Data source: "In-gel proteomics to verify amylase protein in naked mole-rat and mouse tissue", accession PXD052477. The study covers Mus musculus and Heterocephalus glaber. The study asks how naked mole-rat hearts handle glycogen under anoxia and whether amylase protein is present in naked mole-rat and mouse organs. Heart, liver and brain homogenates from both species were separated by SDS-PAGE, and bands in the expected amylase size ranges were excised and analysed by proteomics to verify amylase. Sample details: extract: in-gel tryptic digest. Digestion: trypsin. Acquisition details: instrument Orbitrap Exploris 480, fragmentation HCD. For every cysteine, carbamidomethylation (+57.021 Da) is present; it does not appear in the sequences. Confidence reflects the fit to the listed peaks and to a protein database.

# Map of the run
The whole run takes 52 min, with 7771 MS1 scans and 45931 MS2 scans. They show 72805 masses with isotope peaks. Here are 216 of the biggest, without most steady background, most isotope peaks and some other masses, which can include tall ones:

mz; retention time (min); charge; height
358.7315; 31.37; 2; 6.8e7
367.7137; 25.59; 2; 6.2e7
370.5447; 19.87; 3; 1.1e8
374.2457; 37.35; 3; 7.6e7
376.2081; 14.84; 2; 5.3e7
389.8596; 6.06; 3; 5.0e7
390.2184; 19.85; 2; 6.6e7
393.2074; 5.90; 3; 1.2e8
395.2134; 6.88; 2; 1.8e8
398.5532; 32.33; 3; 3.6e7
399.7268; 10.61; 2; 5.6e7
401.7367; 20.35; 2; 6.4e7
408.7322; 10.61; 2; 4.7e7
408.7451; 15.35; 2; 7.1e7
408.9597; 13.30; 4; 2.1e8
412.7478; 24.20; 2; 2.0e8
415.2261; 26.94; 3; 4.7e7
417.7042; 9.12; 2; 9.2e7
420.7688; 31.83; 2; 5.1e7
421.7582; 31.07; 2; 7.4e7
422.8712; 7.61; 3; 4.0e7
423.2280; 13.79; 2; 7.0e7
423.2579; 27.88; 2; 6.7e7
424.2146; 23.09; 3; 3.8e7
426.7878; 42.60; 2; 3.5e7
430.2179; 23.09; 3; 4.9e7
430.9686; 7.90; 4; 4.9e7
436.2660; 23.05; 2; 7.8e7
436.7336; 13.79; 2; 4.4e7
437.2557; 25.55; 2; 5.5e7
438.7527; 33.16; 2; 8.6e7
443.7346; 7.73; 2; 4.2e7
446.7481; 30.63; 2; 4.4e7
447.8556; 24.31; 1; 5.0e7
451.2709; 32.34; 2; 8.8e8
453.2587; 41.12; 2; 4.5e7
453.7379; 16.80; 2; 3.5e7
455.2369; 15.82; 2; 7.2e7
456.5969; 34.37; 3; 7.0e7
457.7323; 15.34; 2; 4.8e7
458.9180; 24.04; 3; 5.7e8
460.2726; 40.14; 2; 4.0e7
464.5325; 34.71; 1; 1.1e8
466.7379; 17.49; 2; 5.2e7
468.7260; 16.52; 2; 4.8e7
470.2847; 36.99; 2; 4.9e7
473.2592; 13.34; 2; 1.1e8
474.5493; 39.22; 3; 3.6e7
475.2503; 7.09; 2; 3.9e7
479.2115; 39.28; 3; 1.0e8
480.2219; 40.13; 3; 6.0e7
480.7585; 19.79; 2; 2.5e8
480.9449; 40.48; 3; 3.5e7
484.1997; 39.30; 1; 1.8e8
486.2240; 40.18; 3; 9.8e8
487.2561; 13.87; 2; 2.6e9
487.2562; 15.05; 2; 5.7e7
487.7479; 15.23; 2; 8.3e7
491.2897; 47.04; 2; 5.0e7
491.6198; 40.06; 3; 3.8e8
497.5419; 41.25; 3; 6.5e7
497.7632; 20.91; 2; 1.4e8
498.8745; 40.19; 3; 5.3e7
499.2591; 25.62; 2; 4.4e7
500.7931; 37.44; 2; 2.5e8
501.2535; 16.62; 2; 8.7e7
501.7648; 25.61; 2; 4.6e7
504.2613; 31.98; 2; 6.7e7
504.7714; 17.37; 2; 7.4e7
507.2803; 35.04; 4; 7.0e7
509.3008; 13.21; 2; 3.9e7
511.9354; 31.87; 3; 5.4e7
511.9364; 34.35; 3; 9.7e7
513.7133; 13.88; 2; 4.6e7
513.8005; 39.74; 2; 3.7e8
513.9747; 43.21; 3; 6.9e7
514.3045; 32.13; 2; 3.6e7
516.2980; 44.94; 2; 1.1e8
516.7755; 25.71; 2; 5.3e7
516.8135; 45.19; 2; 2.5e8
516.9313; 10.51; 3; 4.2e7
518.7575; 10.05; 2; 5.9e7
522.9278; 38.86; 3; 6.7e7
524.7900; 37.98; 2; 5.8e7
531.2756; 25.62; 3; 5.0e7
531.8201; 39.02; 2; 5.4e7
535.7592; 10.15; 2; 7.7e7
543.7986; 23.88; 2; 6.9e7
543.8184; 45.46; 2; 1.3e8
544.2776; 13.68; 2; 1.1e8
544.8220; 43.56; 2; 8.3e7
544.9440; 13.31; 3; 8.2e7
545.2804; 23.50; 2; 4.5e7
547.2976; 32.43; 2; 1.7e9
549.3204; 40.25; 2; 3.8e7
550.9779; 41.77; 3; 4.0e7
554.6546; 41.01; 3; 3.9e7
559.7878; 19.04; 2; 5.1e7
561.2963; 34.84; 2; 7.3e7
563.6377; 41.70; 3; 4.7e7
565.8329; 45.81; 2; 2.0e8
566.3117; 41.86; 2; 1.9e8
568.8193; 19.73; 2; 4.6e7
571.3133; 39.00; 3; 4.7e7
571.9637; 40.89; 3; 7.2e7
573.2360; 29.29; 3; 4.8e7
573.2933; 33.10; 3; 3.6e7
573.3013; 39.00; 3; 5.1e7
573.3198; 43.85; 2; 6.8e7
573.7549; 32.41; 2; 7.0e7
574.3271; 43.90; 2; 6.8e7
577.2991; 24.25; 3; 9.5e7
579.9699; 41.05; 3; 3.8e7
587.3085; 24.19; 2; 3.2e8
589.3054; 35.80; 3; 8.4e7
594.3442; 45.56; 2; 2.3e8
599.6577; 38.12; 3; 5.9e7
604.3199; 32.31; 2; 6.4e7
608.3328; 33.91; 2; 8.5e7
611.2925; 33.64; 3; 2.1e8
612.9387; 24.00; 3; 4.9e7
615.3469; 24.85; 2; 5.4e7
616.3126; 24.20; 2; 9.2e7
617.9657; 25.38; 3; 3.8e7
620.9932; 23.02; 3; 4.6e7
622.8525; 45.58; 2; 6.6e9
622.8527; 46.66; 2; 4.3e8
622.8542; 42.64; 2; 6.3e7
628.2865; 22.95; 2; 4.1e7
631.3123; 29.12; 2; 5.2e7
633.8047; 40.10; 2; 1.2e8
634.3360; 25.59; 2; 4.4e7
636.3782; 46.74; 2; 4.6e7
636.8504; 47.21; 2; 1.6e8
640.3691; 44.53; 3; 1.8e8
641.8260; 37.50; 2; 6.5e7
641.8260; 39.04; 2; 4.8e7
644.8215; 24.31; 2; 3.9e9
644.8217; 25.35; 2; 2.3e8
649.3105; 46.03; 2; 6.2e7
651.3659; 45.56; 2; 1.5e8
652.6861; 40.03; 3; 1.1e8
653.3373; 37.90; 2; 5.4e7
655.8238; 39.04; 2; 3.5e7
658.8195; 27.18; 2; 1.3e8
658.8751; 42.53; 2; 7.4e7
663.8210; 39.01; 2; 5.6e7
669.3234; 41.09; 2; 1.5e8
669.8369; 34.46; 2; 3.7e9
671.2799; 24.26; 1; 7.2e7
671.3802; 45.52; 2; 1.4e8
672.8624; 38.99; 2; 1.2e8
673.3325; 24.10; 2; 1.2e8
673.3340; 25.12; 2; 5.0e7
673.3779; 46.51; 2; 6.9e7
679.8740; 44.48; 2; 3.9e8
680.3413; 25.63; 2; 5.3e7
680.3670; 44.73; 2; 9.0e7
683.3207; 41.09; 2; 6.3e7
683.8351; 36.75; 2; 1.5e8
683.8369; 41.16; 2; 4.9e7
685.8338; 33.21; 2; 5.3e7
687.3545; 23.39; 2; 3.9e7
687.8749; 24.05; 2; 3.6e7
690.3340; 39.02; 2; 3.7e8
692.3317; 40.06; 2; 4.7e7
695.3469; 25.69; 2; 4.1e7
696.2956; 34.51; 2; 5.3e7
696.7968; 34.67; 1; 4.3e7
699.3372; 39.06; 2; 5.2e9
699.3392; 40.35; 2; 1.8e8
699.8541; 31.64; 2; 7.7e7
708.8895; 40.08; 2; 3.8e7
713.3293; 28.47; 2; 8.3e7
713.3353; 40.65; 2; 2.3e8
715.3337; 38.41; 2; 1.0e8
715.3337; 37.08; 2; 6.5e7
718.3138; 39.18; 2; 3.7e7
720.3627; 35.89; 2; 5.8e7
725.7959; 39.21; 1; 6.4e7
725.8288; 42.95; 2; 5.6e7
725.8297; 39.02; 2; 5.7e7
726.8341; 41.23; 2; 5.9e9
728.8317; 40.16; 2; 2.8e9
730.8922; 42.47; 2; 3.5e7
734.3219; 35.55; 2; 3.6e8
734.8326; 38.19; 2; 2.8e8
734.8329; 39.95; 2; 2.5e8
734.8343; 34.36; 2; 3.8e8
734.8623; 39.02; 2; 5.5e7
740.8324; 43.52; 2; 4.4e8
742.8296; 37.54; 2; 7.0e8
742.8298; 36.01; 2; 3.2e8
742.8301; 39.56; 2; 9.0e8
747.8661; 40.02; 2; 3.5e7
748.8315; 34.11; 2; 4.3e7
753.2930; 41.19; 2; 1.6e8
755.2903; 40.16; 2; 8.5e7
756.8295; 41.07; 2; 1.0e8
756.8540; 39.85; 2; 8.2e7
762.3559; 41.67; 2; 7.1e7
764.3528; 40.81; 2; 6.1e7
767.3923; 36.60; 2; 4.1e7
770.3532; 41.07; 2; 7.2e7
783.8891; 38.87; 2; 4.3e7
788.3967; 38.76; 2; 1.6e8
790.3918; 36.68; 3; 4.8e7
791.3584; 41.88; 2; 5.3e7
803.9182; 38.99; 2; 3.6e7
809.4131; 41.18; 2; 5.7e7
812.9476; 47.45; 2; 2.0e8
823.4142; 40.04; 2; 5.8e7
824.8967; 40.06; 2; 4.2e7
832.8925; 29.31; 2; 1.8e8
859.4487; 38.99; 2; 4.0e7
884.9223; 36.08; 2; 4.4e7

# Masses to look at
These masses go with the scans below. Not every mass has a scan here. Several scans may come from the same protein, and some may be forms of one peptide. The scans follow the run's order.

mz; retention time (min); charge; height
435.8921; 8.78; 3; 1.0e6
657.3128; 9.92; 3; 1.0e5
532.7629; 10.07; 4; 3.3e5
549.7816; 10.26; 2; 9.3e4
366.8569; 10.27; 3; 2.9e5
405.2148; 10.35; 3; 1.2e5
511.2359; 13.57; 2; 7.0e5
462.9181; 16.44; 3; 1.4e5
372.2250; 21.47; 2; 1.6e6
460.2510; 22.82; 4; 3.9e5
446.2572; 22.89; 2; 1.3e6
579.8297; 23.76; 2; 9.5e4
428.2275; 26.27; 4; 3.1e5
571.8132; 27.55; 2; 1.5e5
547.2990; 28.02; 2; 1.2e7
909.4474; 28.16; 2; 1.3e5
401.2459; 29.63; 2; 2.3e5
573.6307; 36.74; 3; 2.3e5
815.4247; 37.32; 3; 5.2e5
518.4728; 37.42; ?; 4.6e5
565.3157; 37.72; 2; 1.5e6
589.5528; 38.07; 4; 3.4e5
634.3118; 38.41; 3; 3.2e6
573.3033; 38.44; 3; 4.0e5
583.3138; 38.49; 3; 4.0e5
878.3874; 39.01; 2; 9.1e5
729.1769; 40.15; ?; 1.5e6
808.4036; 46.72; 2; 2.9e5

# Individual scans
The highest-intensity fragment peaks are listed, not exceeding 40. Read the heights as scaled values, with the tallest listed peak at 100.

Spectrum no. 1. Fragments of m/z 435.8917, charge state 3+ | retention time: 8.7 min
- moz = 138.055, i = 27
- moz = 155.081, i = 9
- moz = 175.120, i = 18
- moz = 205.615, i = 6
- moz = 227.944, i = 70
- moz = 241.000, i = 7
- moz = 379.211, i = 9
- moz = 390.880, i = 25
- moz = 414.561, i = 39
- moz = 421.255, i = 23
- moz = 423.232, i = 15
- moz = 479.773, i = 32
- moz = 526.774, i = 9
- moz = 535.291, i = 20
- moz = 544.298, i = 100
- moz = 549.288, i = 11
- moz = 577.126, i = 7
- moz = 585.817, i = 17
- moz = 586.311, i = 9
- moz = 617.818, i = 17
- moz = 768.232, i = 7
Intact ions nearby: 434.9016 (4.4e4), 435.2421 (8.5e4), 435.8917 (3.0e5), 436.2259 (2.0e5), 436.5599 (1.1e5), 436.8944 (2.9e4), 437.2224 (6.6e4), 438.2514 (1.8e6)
Proposed sequence: AM(ox)ELEQERKR [0.95]
Fragment assignments: 155.081 b2-CH4SO+ | 175.120 y1+ | 414.561 precursor-CH4SO+++ | 423.232 y6++ | 479.773 y7++ | 535.291 y8-H2O++ | 544.298 y8++ | 585.817 y9-CH4SO++ | 617.818 y9++

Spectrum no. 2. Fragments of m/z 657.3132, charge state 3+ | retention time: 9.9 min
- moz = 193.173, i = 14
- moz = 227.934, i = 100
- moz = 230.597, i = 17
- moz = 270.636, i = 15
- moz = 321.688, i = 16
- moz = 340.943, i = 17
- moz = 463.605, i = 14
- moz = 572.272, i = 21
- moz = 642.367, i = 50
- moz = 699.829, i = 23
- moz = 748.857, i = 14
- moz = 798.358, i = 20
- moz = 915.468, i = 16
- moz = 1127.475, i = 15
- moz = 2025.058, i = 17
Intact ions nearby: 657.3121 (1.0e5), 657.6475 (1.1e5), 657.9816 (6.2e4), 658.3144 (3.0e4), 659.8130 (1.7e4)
Proposed sequence: KAEQDPEAADSGEPQNKR [0.60]
Fragment assignments: 321.688 y5++ | 572.272 b5+ | 642.367 y5+ | 699.829 y13++ | 798.358 b7+ | 915.468 y8+

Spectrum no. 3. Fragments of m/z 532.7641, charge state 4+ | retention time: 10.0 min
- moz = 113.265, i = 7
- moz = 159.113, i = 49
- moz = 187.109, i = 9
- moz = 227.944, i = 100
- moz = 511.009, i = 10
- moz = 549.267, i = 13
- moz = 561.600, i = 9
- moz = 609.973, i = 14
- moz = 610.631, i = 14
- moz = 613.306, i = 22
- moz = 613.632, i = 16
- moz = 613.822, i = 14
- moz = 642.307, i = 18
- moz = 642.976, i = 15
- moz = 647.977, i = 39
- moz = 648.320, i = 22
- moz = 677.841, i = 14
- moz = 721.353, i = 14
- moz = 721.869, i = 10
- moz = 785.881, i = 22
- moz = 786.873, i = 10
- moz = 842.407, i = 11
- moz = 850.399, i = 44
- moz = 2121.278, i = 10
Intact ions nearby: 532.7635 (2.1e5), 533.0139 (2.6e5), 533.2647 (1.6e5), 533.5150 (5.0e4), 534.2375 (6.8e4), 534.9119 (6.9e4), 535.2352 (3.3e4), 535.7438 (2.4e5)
Proposed sequence: SVNKEESEKERPEEQGPR [0.90]
Fragment assignments: 159.113 a2+ | 187.109 b2+ | 511.009 y17++++ | 549.267 y9++ | 609.973 y15+++ | 613.306 y10++ | 647.977 y16+++ | 677.841 y11++ | 721.353 y12++ | 785.881 y13++ | 850.399 y14++

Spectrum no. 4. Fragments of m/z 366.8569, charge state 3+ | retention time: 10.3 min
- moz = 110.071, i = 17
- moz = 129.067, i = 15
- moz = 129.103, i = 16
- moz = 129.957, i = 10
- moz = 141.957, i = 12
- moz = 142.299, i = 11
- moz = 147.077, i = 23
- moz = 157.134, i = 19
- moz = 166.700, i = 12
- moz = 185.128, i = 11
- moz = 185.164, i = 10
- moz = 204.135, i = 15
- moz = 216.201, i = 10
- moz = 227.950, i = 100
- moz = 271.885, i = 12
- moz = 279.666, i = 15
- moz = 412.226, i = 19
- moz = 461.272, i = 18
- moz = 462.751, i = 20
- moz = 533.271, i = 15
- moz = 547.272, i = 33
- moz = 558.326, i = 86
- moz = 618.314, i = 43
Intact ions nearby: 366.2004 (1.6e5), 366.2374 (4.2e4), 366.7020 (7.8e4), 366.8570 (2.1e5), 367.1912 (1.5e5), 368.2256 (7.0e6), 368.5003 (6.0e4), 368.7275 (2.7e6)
Proposed sequence: SSTAGHPGSLGK [0.90]
Fragment assignments: 110.071 imm(H) | 129.103 y1-H2O+ | 147.077 a2+ | 204.135 y2+ | 279.666 y6++ | 412.226 y9++ | 461.272 y5+ | 462.751 y10++ | 558.326 y6+

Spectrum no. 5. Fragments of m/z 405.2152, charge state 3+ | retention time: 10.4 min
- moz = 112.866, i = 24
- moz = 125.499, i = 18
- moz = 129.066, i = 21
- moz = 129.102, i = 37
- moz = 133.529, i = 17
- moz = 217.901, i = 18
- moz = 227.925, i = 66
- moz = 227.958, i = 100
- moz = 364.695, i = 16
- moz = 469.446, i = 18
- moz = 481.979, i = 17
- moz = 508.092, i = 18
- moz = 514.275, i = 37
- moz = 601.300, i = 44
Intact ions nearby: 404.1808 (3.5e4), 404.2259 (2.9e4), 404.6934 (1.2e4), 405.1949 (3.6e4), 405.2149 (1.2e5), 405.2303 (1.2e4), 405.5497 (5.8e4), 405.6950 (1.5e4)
Proposed sequence: QQDLKSPNQR [0.60]
Fragment assignments: 514.275 y4+ | 601.300 y5+

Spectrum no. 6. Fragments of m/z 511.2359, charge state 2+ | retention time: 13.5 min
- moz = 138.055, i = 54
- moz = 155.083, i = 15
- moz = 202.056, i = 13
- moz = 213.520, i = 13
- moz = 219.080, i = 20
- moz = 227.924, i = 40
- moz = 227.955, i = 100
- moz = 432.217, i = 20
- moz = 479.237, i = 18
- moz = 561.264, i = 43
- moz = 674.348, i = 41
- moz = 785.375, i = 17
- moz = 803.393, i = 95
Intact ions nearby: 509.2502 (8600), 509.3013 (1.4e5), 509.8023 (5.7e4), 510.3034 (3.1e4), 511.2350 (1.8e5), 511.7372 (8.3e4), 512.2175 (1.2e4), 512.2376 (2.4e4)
Proposed sequence: AM(ox)ELEQER [0.99]
Fragment assignments: 155.083 b2-CH4SO+ | 219.080 b2+ | 432.217 y3+ | 479.237 precursor-CH4SO++ | 561.264 y4+ | 674.348 y5+ | 785.375 y6-H2O+ | 803.393 y6+

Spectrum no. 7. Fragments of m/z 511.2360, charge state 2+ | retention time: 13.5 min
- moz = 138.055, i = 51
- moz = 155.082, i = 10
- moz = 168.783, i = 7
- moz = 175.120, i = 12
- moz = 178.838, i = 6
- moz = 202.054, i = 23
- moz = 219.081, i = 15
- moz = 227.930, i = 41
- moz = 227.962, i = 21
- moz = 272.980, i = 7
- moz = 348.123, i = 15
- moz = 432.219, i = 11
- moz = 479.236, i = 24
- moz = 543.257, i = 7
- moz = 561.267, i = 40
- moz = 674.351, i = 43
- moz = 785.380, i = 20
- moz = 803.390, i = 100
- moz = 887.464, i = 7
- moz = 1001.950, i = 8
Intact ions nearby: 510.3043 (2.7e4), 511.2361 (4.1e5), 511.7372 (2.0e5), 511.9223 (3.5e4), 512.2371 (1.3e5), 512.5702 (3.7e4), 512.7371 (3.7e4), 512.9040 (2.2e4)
The same precursor as scan 6 and at about the same time. Shared peaks include scan 6's b2+, y3+, y4+, y5+ and y6+.
Proposed sequence: AM(ox)ELEQER [0.99]
Fragment assignments: 155.082 b2-CH4SO+ | 175.120 y1+ | 219.081 b2+ | 348.123 b3+ | 432.219 y3+ | 479.236 precursor-CH4SO++ | 543.257 y4-H2O+ | 561.267 y4+ | 674.351 y5+ | 785.380 y6-H2O+ | 803.390 y6+

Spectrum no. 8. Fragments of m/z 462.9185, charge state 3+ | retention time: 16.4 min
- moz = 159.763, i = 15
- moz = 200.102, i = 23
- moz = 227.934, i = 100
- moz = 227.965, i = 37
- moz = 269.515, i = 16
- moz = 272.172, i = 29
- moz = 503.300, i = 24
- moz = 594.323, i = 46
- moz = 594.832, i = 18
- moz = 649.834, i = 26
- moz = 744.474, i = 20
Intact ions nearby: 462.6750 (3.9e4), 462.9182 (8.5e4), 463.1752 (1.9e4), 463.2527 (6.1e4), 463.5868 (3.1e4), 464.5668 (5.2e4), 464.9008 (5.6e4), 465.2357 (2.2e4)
Proposed sequence: AQNEAEKLAKER [0.75]
Fragment assignments: 200.102 b2+ | 503.300 y4+ | 594.323 y10++ | 649.834 y11-NH3++ | 744.474 y6+

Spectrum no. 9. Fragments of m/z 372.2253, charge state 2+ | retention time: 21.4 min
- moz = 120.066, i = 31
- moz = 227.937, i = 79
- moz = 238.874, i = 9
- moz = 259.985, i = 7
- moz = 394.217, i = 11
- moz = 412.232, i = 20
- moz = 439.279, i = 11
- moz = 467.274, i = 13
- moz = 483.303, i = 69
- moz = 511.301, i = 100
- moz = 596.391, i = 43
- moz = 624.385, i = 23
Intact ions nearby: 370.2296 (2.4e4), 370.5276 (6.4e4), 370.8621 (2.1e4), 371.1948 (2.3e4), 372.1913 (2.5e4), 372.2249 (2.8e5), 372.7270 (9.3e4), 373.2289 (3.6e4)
Proposed sequence: RGPTVIT [0.95]
Fragment assignments: 120.066 y1+ | 394.217 b4-H2O+ | 412.232 b4+ | 483.303 a5+ | 511.301 b5+ | 596.391 a6+ | 624.385 b6+

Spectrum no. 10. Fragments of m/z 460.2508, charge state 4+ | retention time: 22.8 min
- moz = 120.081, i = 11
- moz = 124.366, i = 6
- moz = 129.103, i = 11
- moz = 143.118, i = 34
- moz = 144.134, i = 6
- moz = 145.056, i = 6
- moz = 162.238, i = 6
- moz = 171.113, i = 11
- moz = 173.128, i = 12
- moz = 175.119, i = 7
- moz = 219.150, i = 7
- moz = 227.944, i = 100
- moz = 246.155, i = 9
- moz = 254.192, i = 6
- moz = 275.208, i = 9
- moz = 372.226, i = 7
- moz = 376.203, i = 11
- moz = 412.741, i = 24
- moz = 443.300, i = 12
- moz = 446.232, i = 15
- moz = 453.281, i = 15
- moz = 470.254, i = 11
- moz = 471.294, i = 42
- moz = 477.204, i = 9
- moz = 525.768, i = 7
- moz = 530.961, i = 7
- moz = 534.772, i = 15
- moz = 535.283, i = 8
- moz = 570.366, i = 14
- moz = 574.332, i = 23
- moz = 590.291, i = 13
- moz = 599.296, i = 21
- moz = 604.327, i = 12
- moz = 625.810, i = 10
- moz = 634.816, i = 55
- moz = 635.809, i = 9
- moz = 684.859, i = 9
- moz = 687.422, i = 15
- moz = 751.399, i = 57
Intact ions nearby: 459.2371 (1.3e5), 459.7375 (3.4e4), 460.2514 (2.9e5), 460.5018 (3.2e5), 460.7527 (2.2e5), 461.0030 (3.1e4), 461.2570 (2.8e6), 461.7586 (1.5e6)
Proposed sequence: KAATVVAEEDHLKAEAR [0.99]
Fragment assignments: 143.118 internal-VA-CO | 171.113 internal-VA | 175.119 y1+ | 246.155 y2+ | 372.226 b4+ | 412.741 y7++ | 443.300 a5+ | 446.232 y4+ | 453.281 b5-H2O+ | 470.254 y8++ | 471.294 b5+ | 525.768 y9-H2O++ | 534.772 y9++ | 570.366 b6+ | 574.332 y5+ | 590.291 y10-H2O++ | 599.296 y10++ | 625.810 y11-H2O++ | 634.816 y11++ | 687.422 y6+

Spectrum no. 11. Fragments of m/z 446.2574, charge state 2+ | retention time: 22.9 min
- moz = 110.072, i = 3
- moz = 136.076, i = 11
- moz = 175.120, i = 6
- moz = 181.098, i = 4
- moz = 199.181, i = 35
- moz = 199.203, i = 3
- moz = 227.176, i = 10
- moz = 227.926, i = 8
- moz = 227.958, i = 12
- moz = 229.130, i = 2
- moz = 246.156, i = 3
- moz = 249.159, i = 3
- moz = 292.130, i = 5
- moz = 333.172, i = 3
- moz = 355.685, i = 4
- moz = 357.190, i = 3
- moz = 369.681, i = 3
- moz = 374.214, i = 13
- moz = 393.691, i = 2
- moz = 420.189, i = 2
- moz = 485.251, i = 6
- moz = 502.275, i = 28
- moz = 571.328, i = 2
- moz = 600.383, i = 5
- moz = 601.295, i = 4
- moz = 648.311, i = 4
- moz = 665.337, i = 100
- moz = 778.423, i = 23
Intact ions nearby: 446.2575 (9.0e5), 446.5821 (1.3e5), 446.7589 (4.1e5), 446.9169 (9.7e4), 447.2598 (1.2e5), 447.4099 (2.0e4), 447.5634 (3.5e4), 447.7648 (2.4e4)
Proposed sequence: LLYQQAR [0.99]
Fragment assignments: 136.076 imm(Y) | 175.120 y1+ | 199.181 a2+ | 227.176 b2+ | 229.130 y2-NH3+ | 246.156 y2+ | 292.130 internal-YQ | 333.172 y5++ | 357.190 y3-NH3+ | 374.214 y3+ | 420.189 internal-YQQ | 485.251 y4-NH3+ | 502.275 y4+ | 648.311 y5-NH3+ | 665.337 y5+ | 778.423 y6+

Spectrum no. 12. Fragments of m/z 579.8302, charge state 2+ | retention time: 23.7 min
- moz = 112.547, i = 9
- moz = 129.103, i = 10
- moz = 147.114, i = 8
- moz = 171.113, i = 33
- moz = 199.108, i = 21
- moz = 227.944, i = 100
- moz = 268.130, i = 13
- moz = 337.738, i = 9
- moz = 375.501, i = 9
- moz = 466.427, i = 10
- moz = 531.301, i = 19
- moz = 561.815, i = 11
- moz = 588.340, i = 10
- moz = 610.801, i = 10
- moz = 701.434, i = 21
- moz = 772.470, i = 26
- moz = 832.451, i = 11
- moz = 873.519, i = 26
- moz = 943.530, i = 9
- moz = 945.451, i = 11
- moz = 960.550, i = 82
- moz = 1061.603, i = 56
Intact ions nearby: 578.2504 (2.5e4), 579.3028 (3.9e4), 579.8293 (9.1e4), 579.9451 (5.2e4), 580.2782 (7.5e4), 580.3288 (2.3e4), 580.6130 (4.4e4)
Proposed sequence: PTSTALDRVAK [0.99]
Fragment assignments: 129.103 y1-H2O+ | 147.114 y1+ | 171.113 a2+ | 199.108 b2+ | 268.130 b3-H2O+ | 531.301 y10++ | 701.434 y6+ | 772.470 y7+ | 873.519 y8+ | 943.530 y9-NH3+ | 960.550 y9+ | 1061.603 y10+

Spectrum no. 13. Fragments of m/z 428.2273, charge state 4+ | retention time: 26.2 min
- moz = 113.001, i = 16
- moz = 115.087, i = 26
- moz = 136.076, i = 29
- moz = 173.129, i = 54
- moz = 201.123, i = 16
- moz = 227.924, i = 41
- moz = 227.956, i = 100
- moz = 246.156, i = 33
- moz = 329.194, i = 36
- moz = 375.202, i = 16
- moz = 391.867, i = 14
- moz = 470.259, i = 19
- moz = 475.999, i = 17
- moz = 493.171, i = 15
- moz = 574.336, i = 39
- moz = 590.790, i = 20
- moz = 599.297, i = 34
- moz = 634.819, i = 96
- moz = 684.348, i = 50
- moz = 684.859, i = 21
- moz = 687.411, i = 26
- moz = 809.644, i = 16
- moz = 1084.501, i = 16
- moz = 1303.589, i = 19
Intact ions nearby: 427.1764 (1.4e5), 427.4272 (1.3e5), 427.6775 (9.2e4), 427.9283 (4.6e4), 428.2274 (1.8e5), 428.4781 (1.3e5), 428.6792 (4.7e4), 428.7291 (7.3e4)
Against scan 10, the neutral mass is about 128.09 Da lighter. Recurring here: scan 10's y2+, y5+, y6+, y8++, y10++ and y11++.
Proposed sequence: AATVVAEEDHLKAEAR [0.99]
Fragment assignments: 115.087 a2+ | 173.129 internal-TV-CO | 201.123 internal-TV | 246.156 y2+ | 375.202 y3+ | 470.259 y8++ | 574.336 y5+ | 590.790 y10-NH3++ | 599.297 y10++ | 634.819 y11++ | 684.348 y12++ | 687.411 y6+

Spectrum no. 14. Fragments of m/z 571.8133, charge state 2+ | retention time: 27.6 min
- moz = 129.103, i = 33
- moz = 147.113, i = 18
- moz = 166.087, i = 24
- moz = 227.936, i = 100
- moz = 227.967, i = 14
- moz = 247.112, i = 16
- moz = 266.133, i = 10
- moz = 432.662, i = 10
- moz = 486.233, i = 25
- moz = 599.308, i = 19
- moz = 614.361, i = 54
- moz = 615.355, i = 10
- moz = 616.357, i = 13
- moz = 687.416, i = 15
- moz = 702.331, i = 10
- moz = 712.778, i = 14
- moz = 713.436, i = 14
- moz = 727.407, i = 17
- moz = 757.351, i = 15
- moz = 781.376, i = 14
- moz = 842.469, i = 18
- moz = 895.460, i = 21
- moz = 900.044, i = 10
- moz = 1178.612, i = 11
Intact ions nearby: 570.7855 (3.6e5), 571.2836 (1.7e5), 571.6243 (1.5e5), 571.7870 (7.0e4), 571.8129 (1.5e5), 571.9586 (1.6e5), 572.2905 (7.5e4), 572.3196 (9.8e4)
Proposed sequence: none found

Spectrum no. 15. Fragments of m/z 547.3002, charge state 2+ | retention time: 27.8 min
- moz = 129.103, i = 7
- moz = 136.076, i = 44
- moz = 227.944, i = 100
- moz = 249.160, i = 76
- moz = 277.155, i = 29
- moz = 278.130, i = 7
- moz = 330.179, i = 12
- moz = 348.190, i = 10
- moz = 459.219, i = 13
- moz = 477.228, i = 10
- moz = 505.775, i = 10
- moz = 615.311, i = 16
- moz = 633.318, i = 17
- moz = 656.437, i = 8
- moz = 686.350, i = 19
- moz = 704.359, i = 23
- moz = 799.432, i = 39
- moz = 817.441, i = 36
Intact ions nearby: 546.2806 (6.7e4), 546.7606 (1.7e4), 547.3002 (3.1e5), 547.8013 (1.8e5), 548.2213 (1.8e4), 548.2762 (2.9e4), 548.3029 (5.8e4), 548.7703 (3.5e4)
Proposed sequence: no peptide assigned

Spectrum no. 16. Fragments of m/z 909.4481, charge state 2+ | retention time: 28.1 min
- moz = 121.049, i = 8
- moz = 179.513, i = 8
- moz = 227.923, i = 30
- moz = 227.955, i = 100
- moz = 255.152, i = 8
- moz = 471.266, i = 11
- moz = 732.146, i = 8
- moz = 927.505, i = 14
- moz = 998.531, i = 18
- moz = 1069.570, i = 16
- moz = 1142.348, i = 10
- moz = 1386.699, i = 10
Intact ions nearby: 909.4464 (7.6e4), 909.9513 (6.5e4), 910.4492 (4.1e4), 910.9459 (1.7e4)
Proposed sequence: TVCASETAAGQSALGPAAR [0.90]
Fragment assignments: 471.266 y5+ | 927.505 y10+ | 998.531 y11+ | 1069.570 y12+ | 1386.699 y15+

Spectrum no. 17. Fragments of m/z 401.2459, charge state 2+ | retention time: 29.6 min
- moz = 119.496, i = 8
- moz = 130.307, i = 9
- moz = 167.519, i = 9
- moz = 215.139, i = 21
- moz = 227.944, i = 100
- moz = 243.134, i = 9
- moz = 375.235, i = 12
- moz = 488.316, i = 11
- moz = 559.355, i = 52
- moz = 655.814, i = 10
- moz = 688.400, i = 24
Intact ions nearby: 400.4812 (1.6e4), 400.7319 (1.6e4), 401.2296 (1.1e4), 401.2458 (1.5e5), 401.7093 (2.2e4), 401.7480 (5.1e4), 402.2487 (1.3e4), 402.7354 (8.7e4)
Proposed sequence: LEAIISR [0.90]
Fragment assignments: 215.139 a2+ | 243.134 b2+ | 375.235 y3+ | 488.316 y4+ | 559.355 y5+ | 688.400 y6+

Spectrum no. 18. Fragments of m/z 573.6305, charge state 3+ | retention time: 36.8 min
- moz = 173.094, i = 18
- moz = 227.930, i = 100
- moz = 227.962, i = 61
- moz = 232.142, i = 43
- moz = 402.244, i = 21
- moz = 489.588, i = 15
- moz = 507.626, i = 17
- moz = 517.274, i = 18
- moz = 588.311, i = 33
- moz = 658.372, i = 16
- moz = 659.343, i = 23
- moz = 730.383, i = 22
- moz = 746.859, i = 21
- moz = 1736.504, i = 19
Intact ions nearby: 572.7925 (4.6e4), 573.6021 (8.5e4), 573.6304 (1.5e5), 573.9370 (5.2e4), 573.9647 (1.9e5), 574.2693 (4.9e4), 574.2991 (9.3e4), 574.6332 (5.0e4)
Proposed sequence: TATEIVVQM(ox)AAAN(deam)GIGR [0.90]
Fragment assignments: 173.094 b2+ | 232.142 y2+ | 402.244 y4+ | 517.274 y5+ | 588.311 y6+ | 659.343 y7+ | 730.383 y8+

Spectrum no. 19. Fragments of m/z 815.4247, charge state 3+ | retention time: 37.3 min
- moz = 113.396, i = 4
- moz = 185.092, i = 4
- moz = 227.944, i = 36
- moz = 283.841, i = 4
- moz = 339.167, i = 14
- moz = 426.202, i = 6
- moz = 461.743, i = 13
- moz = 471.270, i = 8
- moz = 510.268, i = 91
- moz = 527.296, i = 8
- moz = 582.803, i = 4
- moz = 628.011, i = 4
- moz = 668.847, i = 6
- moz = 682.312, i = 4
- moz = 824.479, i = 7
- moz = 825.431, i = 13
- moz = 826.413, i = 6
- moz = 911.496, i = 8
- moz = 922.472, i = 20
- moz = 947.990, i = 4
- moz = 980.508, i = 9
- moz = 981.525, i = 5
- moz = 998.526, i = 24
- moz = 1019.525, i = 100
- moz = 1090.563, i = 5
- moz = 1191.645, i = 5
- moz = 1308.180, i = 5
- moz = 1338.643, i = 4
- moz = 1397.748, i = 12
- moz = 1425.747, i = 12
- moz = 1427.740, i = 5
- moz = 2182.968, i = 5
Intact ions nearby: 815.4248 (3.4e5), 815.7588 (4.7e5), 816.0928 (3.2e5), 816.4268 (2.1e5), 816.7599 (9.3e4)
Proposed sequence: AADRLPSLSSPSATAPPGPAEGAAPR [0.90]
Fragment assignments: 185.092 internal-PS | 426.202 internal-PAEGA | 461.743 y10++ | 471.270 y5+ | 510.268 y11++ | 527.296 b5+ | 582.803 b12-H2O++ | 668.847 b14-H2O++ | 824.479 b8+ | 825.431 y9+ | 911.496 b9+ | 922.472 y10+ | 980.508 b10-H2O+ | 998.526 b10+ | 1019.525 y11+ | 1090.563 y12+ | 1397.748 a15+ | 1425.747 b15+

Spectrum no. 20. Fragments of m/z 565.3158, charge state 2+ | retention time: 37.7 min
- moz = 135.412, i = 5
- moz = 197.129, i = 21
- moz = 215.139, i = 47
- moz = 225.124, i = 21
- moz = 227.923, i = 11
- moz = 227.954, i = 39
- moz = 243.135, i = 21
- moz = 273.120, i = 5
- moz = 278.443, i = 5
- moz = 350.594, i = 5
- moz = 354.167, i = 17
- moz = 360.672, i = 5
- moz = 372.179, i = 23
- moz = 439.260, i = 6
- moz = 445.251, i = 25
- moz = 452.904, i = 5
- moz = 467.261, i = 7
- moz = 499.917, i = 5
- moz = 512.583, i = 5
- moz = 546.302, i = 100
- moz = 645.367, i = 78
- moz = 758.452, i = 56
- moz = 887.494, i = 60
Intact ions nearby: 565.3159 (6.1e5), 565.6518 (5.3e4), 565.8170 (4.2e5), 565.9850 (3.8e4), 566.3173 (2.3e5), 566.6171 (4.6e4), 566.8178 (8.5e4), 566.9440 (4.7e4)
Proposed sequence: ELELVTGNVR [0.99]
Fragment assignments: 215.139 a2+ | 225.124 b2-H2O+ | 243.135 b2+ | 273.120 internal-TGN | 354.167 b3-H2O+ | 372.179 b3+ | 445.251 y4+ | 546.302 y5+ | 645.367 y6+ | 758.452 y7+ | 887.494 y8+

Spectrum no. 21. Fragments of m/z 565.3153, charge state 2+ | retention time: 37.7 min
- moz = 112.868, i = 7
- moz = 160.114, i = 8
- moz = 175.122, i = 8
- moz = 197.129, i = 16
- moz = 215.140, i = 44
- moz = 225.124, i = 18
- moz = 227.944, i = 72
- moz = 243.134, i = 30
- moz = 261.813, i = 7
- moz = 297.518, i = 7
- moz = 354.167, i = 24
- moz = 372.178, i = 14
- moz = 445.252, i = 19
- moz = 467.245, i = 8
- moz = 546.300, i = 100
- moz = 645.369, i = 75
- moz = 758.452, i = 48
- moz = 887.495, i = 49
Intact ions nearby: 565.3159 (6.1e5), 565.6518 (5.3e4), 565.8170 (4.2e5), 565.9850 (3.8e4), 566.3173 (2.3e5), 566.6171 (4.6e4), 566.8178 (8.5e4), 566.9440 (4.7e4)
The same precursor as scan 20 and at about the same time. Shared peaks include scan 20's b2+, b3+, y4+, y5+, y6+, y7+ and y8+.
Proposed sequence: ELELVTGNVR [0.99]
Fragment assignments: 215.140 a2+ | 225.124 b2-H2O+ | 243.134 b2+ | 354.167 b3-H2O+ | 372.178 b3+ | 445.252 y4+ | 546.300 y5+ | 645.369 y6+ | 758.452 y7+ | 887.495 y8+

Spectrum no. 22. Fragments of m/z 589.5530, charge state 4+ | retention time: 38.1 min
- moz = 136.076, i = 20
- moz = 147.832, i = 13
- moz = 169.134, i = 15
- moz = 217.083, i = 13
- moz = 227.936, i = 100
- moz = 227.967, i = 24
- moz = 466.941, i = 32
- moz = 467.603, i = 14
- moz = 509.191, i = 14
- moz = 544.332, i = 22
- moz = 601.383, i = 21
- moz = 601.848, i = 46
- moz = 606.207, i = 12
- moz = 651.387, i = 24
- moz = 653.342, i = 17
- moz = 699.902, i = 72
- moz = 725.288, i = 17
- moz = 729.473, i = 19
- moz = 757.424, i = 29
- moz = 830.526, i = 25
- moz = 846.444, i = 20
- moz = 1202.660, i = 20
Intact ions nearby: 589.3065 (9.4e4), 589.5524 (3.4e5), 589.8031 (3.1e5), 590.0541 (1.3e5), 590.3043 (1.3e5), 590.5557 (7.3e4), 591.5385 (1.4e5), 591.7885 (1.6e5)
Proposed sequence: TDSFEYVDPVDGTVTKKQGLR [0.90]
Fragment assignments: 136.076 imm(Y) | 217.083 b2+ | 466.941 y13+++ | 544.332 y10++ | 601.383 y5+ | 601.848 y11++ | 651.387 y12++ | 699.902 y13++ | 725.288 b6-H2O+ | 729.473 y6+ | 757.424 y14++ | 830.526 y7+

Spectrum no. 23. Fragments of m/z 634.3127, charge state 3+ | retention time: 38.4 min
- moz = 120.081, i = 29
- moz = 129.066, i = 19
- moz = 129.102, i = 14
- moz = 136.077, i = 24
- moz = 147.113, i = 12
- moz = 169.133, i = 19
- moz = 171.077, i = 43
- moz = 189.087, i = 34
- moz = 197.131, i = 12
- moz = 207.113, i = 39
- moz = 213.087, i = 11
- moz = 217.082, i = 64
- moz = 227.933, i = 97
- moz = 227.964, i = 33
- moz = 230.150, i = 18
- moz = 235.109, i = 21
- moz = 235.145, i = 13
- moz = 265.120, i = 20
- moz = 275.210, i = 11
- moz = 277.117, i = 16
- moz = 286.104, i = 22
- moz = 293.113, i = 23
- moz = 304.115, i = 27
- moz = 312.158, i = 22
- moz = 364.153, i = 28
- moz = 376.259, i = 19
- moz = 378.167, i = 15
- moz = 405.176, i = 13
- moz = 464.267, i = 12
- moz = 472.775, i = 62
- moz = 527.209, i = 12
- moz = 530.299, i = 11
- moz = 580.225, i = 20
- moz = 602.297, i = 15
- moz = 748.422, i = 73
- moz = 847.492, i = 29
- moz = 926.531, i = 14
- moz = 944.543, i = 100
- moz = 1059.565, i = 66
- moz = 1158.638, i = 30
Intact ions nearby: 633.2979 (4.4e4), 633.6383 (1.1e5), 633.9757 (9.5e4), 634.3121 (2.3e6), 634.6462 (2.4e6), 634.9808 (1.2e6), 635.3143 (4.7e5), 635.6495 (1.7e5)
Against scan 22, the neutral mass is about 454.27 Da lighter. Shared peaks include scan 22's b2+. Shifted by that mass, divided by the ion's charge: scan 22's y5+ to 147.113 (y1+ here), y6+ to 275.210 (y2+ here), y7+ to 376.259 (y3+ here), y13++ to 472.775 (y9++ here).
Proposed sequence: TDSFEYVDPVDGTVTKK [0.99]
Fragment assignments: 120.081 imm(F) | 129.102 y1-H2O+ | 136.077 imm(Y) | 147.113 y1+ | 189.087 a2+ | 207.113 internal-SF-CO | 213.087 internal-DP | 217.082 b2+ | 230.150 internal-TK | 235.109 internal-SF | 265.120 internal-EY-CO | 275.210 y2+ | 277.117 internal-FE | 286.104 b3-H2O+ | 293.113 internal-EY | 304.115 b3+ | 312.158 internal-VDP | 364.153 internal-SFE | 376.259 y3+ | 378.167 internal-YVD | 464.267 y9-NH3++ | 472.775 y9++ | 580.225 b5+ | 748.422 y7+ | 847.492 y8+ | 926.531 y9-H2O+ | 944.543 y9+ | 1059.565 y10+ | 1158.638 y11+

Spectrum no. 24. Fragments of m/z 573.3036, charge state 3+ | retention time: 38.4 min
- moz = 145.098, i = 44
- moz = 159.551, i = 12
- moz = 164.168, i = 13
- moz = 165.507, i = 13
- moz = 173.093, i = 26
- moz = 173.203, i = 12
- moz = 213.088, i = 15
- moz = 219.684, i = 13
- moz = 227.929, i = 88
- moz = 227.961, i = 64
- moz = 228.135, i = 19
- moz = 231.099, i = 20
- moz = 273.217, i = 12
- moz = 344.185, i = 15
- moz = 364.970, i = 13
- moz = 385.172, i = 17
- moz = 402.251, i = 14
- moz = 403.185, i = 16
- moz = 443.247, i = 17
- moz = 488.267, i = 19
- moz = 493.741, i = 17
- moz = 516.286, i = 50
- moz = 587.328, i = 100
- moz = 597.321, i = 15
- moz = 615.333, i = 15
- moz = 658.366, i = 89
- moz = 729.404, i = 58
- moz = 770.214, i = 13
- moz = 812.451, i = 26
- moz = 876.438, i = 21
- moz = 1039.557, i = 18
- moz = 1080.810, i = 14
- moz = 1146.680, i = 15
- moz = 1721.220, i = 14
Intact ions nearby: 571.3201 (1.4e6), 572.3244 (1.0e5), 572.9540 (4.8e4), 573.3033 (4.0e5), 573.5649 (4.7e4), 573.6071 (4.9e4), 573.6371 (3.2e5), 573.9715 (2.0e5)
Relative to scan 18, the neutral mass is about 0.98 Da lighter. Shared peaks include that scan's b2+ and y4+. Shifted by that mass: scan 18's y5+ to 516.286, y6+ to 587.328, y7+ to 658.366, y8+ to 729.404.
Proposed sequence: TATEIVVQM(ox)AAANGIGR [0.99]
Fragment assignments: 145.098 a2+ | 173.093 b2+ | 213.088 internal-TE-H2O | 228.135 internal-VQ | 231.099 internal-TE | 344.185 internal-TEI | 385.172 b4-H2O+ | 402.251 y4+ | 403.185 b4+ | 516.286 y5+ | 587.328 y6+ | 597.321 b6-H2O+ | 615.333 b6+ | 658.366 y7+ | 729.404 y8+ | 876.438 y9+

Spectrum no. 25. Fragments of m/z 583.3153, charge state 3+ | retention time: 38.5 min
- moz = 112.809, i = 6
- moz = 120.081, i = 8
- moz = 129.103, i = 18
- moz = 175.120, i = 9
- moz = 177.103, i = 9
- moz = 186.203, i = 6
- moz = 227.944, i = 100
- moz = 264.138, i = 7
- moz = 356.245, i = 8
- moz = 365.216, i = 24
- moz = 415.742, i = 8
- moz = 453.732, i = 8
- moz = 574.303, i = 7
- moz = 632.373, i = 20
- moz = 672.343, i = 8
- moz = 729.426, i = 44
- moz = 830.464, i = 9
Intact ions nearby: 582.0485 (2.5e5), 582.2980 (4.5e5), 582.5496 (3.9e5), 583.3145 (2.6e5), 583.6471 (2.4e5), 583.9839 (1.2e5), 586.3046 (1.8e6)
Proposed sequence: GFKDLELDTPSIEKR [0.90]
Fragment assignments: 120.081 imm(F) | 175.120 y1+ | 177.103 a2+ | 365.216 y6++ | 415.742 y7++ | 632.373 y5+ | 672.343 b6-H2O+ | 729.426 y6+ | 830.464 y7+

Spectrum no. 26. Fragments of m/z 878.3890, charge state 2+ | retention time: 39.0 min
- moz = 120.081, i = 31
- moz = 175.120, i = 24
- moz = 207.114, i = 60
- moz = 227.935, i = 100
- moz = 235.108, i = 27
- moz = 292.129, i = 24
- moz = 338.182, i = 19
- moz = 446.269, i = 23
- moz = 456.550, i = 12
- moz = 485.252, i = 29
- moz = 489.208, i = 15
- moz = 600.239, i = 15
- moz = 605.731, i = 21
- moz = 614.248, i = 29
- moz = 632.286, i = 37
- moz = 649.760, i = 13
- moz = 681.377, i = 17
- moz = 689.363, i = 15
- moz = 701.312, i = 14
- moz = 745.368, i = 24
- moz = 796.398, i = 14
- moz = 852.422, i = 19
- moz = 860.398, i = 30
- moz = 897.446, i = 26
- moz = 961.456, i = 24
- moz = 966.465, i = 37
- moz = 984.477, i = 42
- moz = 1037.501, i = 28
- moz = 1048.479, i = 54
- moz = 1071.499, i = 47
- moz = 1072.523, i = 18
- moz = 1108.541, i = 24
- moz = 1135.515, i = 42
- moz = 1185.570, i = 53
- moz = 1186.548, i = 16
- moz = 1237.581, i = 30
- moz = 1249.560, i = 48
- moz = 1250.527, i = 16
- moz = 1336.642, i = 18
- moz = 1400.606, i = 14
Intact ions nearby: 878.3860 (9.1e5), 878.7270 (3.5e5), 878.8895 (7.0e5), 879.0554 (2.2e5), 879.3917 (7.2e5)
Proposed sequence: SFGSQNSSTDIM(ox)FYR [0.99]
Fragment assignments: 120.081 imm(F) | 175.120 y1+ | 207.114 a2+ | 235.108 b2+ | 292.129 b3+ | 338.182 y2+ | 485.252 y3+ | 489.208 b5-H2O+ | 632.286 y4+ | 681.377 y5-CH4SO+ | 745.368 y5+ | 796.398 y6-CH4SO+ | 860.398 y6+ | 897.446 y7-CH4SO+ | 961.456 y7+ | 984.477 y8-CH4SO+ | 1048.479 y8+ | 1135.515 y9+ | 1249.560 y10+ | 1400.606 b13-H2O+

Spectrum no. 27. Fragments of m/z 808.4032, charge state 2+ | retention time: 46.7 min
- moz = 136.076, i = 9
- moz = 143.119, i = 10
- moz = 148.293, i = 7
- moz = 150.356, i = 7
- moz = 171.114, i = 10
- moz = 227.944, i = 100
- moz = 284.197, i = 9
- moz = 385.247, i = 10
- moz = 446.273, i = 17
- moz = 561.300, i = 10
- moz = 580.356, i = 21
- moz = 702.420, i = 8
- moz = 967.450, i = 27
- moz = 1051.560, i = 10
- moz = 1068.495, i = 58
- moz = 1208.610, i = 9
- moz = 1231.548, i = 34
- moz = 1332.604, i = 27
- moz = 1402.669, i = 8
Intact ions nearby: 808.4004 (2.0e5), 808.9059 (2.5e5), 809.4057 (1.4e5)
Proposed sequence: GLLTYTSW(kyn)EDALSR [0.85]
Fragment assignments: 136.076 imm(Y) | 143.119 a2+ | 171.114 b2+ | 284.197 b3+ | 385.247 b4+ | 446.273 y4+ | 561.300 y5+ | 967.450 y8+ | 1068.495 y9+ | 1231.548 y10+ | 1332.604 y11+

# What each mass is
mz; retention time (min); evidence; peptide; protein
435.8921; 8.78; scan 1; AM(ox)ELEQERKR; Moesin (G5AW49)
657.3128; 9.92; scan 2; KAEQDPEAADSGEPQNKR (uncertain); Terf2ip, if the peptide is right
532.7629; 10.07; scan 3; SVNKEESEKERPEEQGPR; Ryanodine receptor 2 (G5APN1)
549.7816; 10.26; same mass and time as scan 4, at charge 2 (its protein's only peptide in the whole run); SSTAGHPGSLGK; Aven (rests on one peptide)
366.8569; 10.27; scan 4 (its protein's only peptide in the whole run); SSTAGHPGSLGK; Aven (rests on one peptide)
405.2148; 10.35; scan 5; QQDLKSPNQR (uncertain); Ctnna3, if the peptide is right
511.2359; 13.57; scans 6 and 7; AM(ox)ELEQER; Moesin (G5AW49)
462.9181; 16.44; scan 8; AQNEAEKLAKER (uncertain); Moesin (G5AW49), if the peptide is right
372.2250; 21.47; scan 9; RGPTVIT; Pgm5
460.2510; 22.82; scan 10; KAATVVAEEDHLKAEAR; Ryanodine receptor 2 (G5APN1)
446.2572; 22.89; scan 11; LLYQQAR; Ryanodine receptor 2 (G5APN1)
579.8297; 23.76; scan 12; PTSTALDRVAK; Pgm5
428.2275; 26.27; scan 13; AATVVAEEDHLKAEAR; Ryanodine receptor 2 (G5APN1)
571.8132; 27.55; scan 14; unassigned; -
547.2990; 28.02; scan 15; unassigned; -
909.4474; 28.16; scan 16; TVCASETAAGQSALGPAAR; Tom1
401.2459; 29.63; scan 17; LEAIISR; Ctnna3
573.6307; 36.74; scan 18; TATEIVVQM(ox)AAAN(deam)GIGR; Pgm5
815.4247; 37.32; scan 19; AADRLPSLSSPSATAPPGPAEGAAPR; Tom1
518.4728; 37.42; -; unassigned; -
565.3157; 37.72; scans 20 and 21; ELELVTGNVR; Tom1
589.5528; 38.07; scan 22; TDSFEYVDPVDGTVTKKQGLR; Pgm5
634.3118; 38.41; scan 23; TDSFEYVDPVDGTVTKK; Pgm5
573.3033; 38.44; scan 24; TATEIVVQM(ox)AAANGIGR; Pgm5
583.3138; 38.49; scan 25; GFKDLELDTPSIEKR; Ryanodine receptor 2 (G5APN1)
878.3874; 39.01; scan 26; SFGSQNSSTDIM(ox)FYR; Ryanodine receptor 2 (G5APN1)
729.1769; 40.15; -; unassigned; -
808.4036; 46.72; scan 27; GLLTYTSW(kyn)EDALSR; Ndufs1

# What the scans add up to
- Scans 1, 6 and 7: 2 peptides of Moesin (GW7_18051, G5AW49, Heterocephalus glaber). These scans cover residues 410-419 of its 615 residues. Scan 8 may belong here too.
- Scans 3, 10, 11, 13, 25 and 26: 6 peptides of Ryanodine receptor 2 (GW7_07867, G5APN1, Heterocephalus glaber). These scans cover residues 1423-1437, 3040-3054, 3463-3479, 3846-3852 and 4310-4327 of its 5062 residues.
- Scans 9, 12, 18, 22, 23 and 24: 5 peptides of Phosphoglucomutase-like protein 5 (Pgm5, Q8BZF8, Mus musculus). These scans cover residues 74-90, 341-351, 476-496 and 561-567 of its 567 residues.
- Scans 16, 19, 20 and 21: 3 peptides of Target of Myb protein 1 isoform X2 (Tom1, A0AAX6T0G4, Heterocephalus glaber). These scans cover residues 193-211, 248-257 and 494-519 of its 533 residues.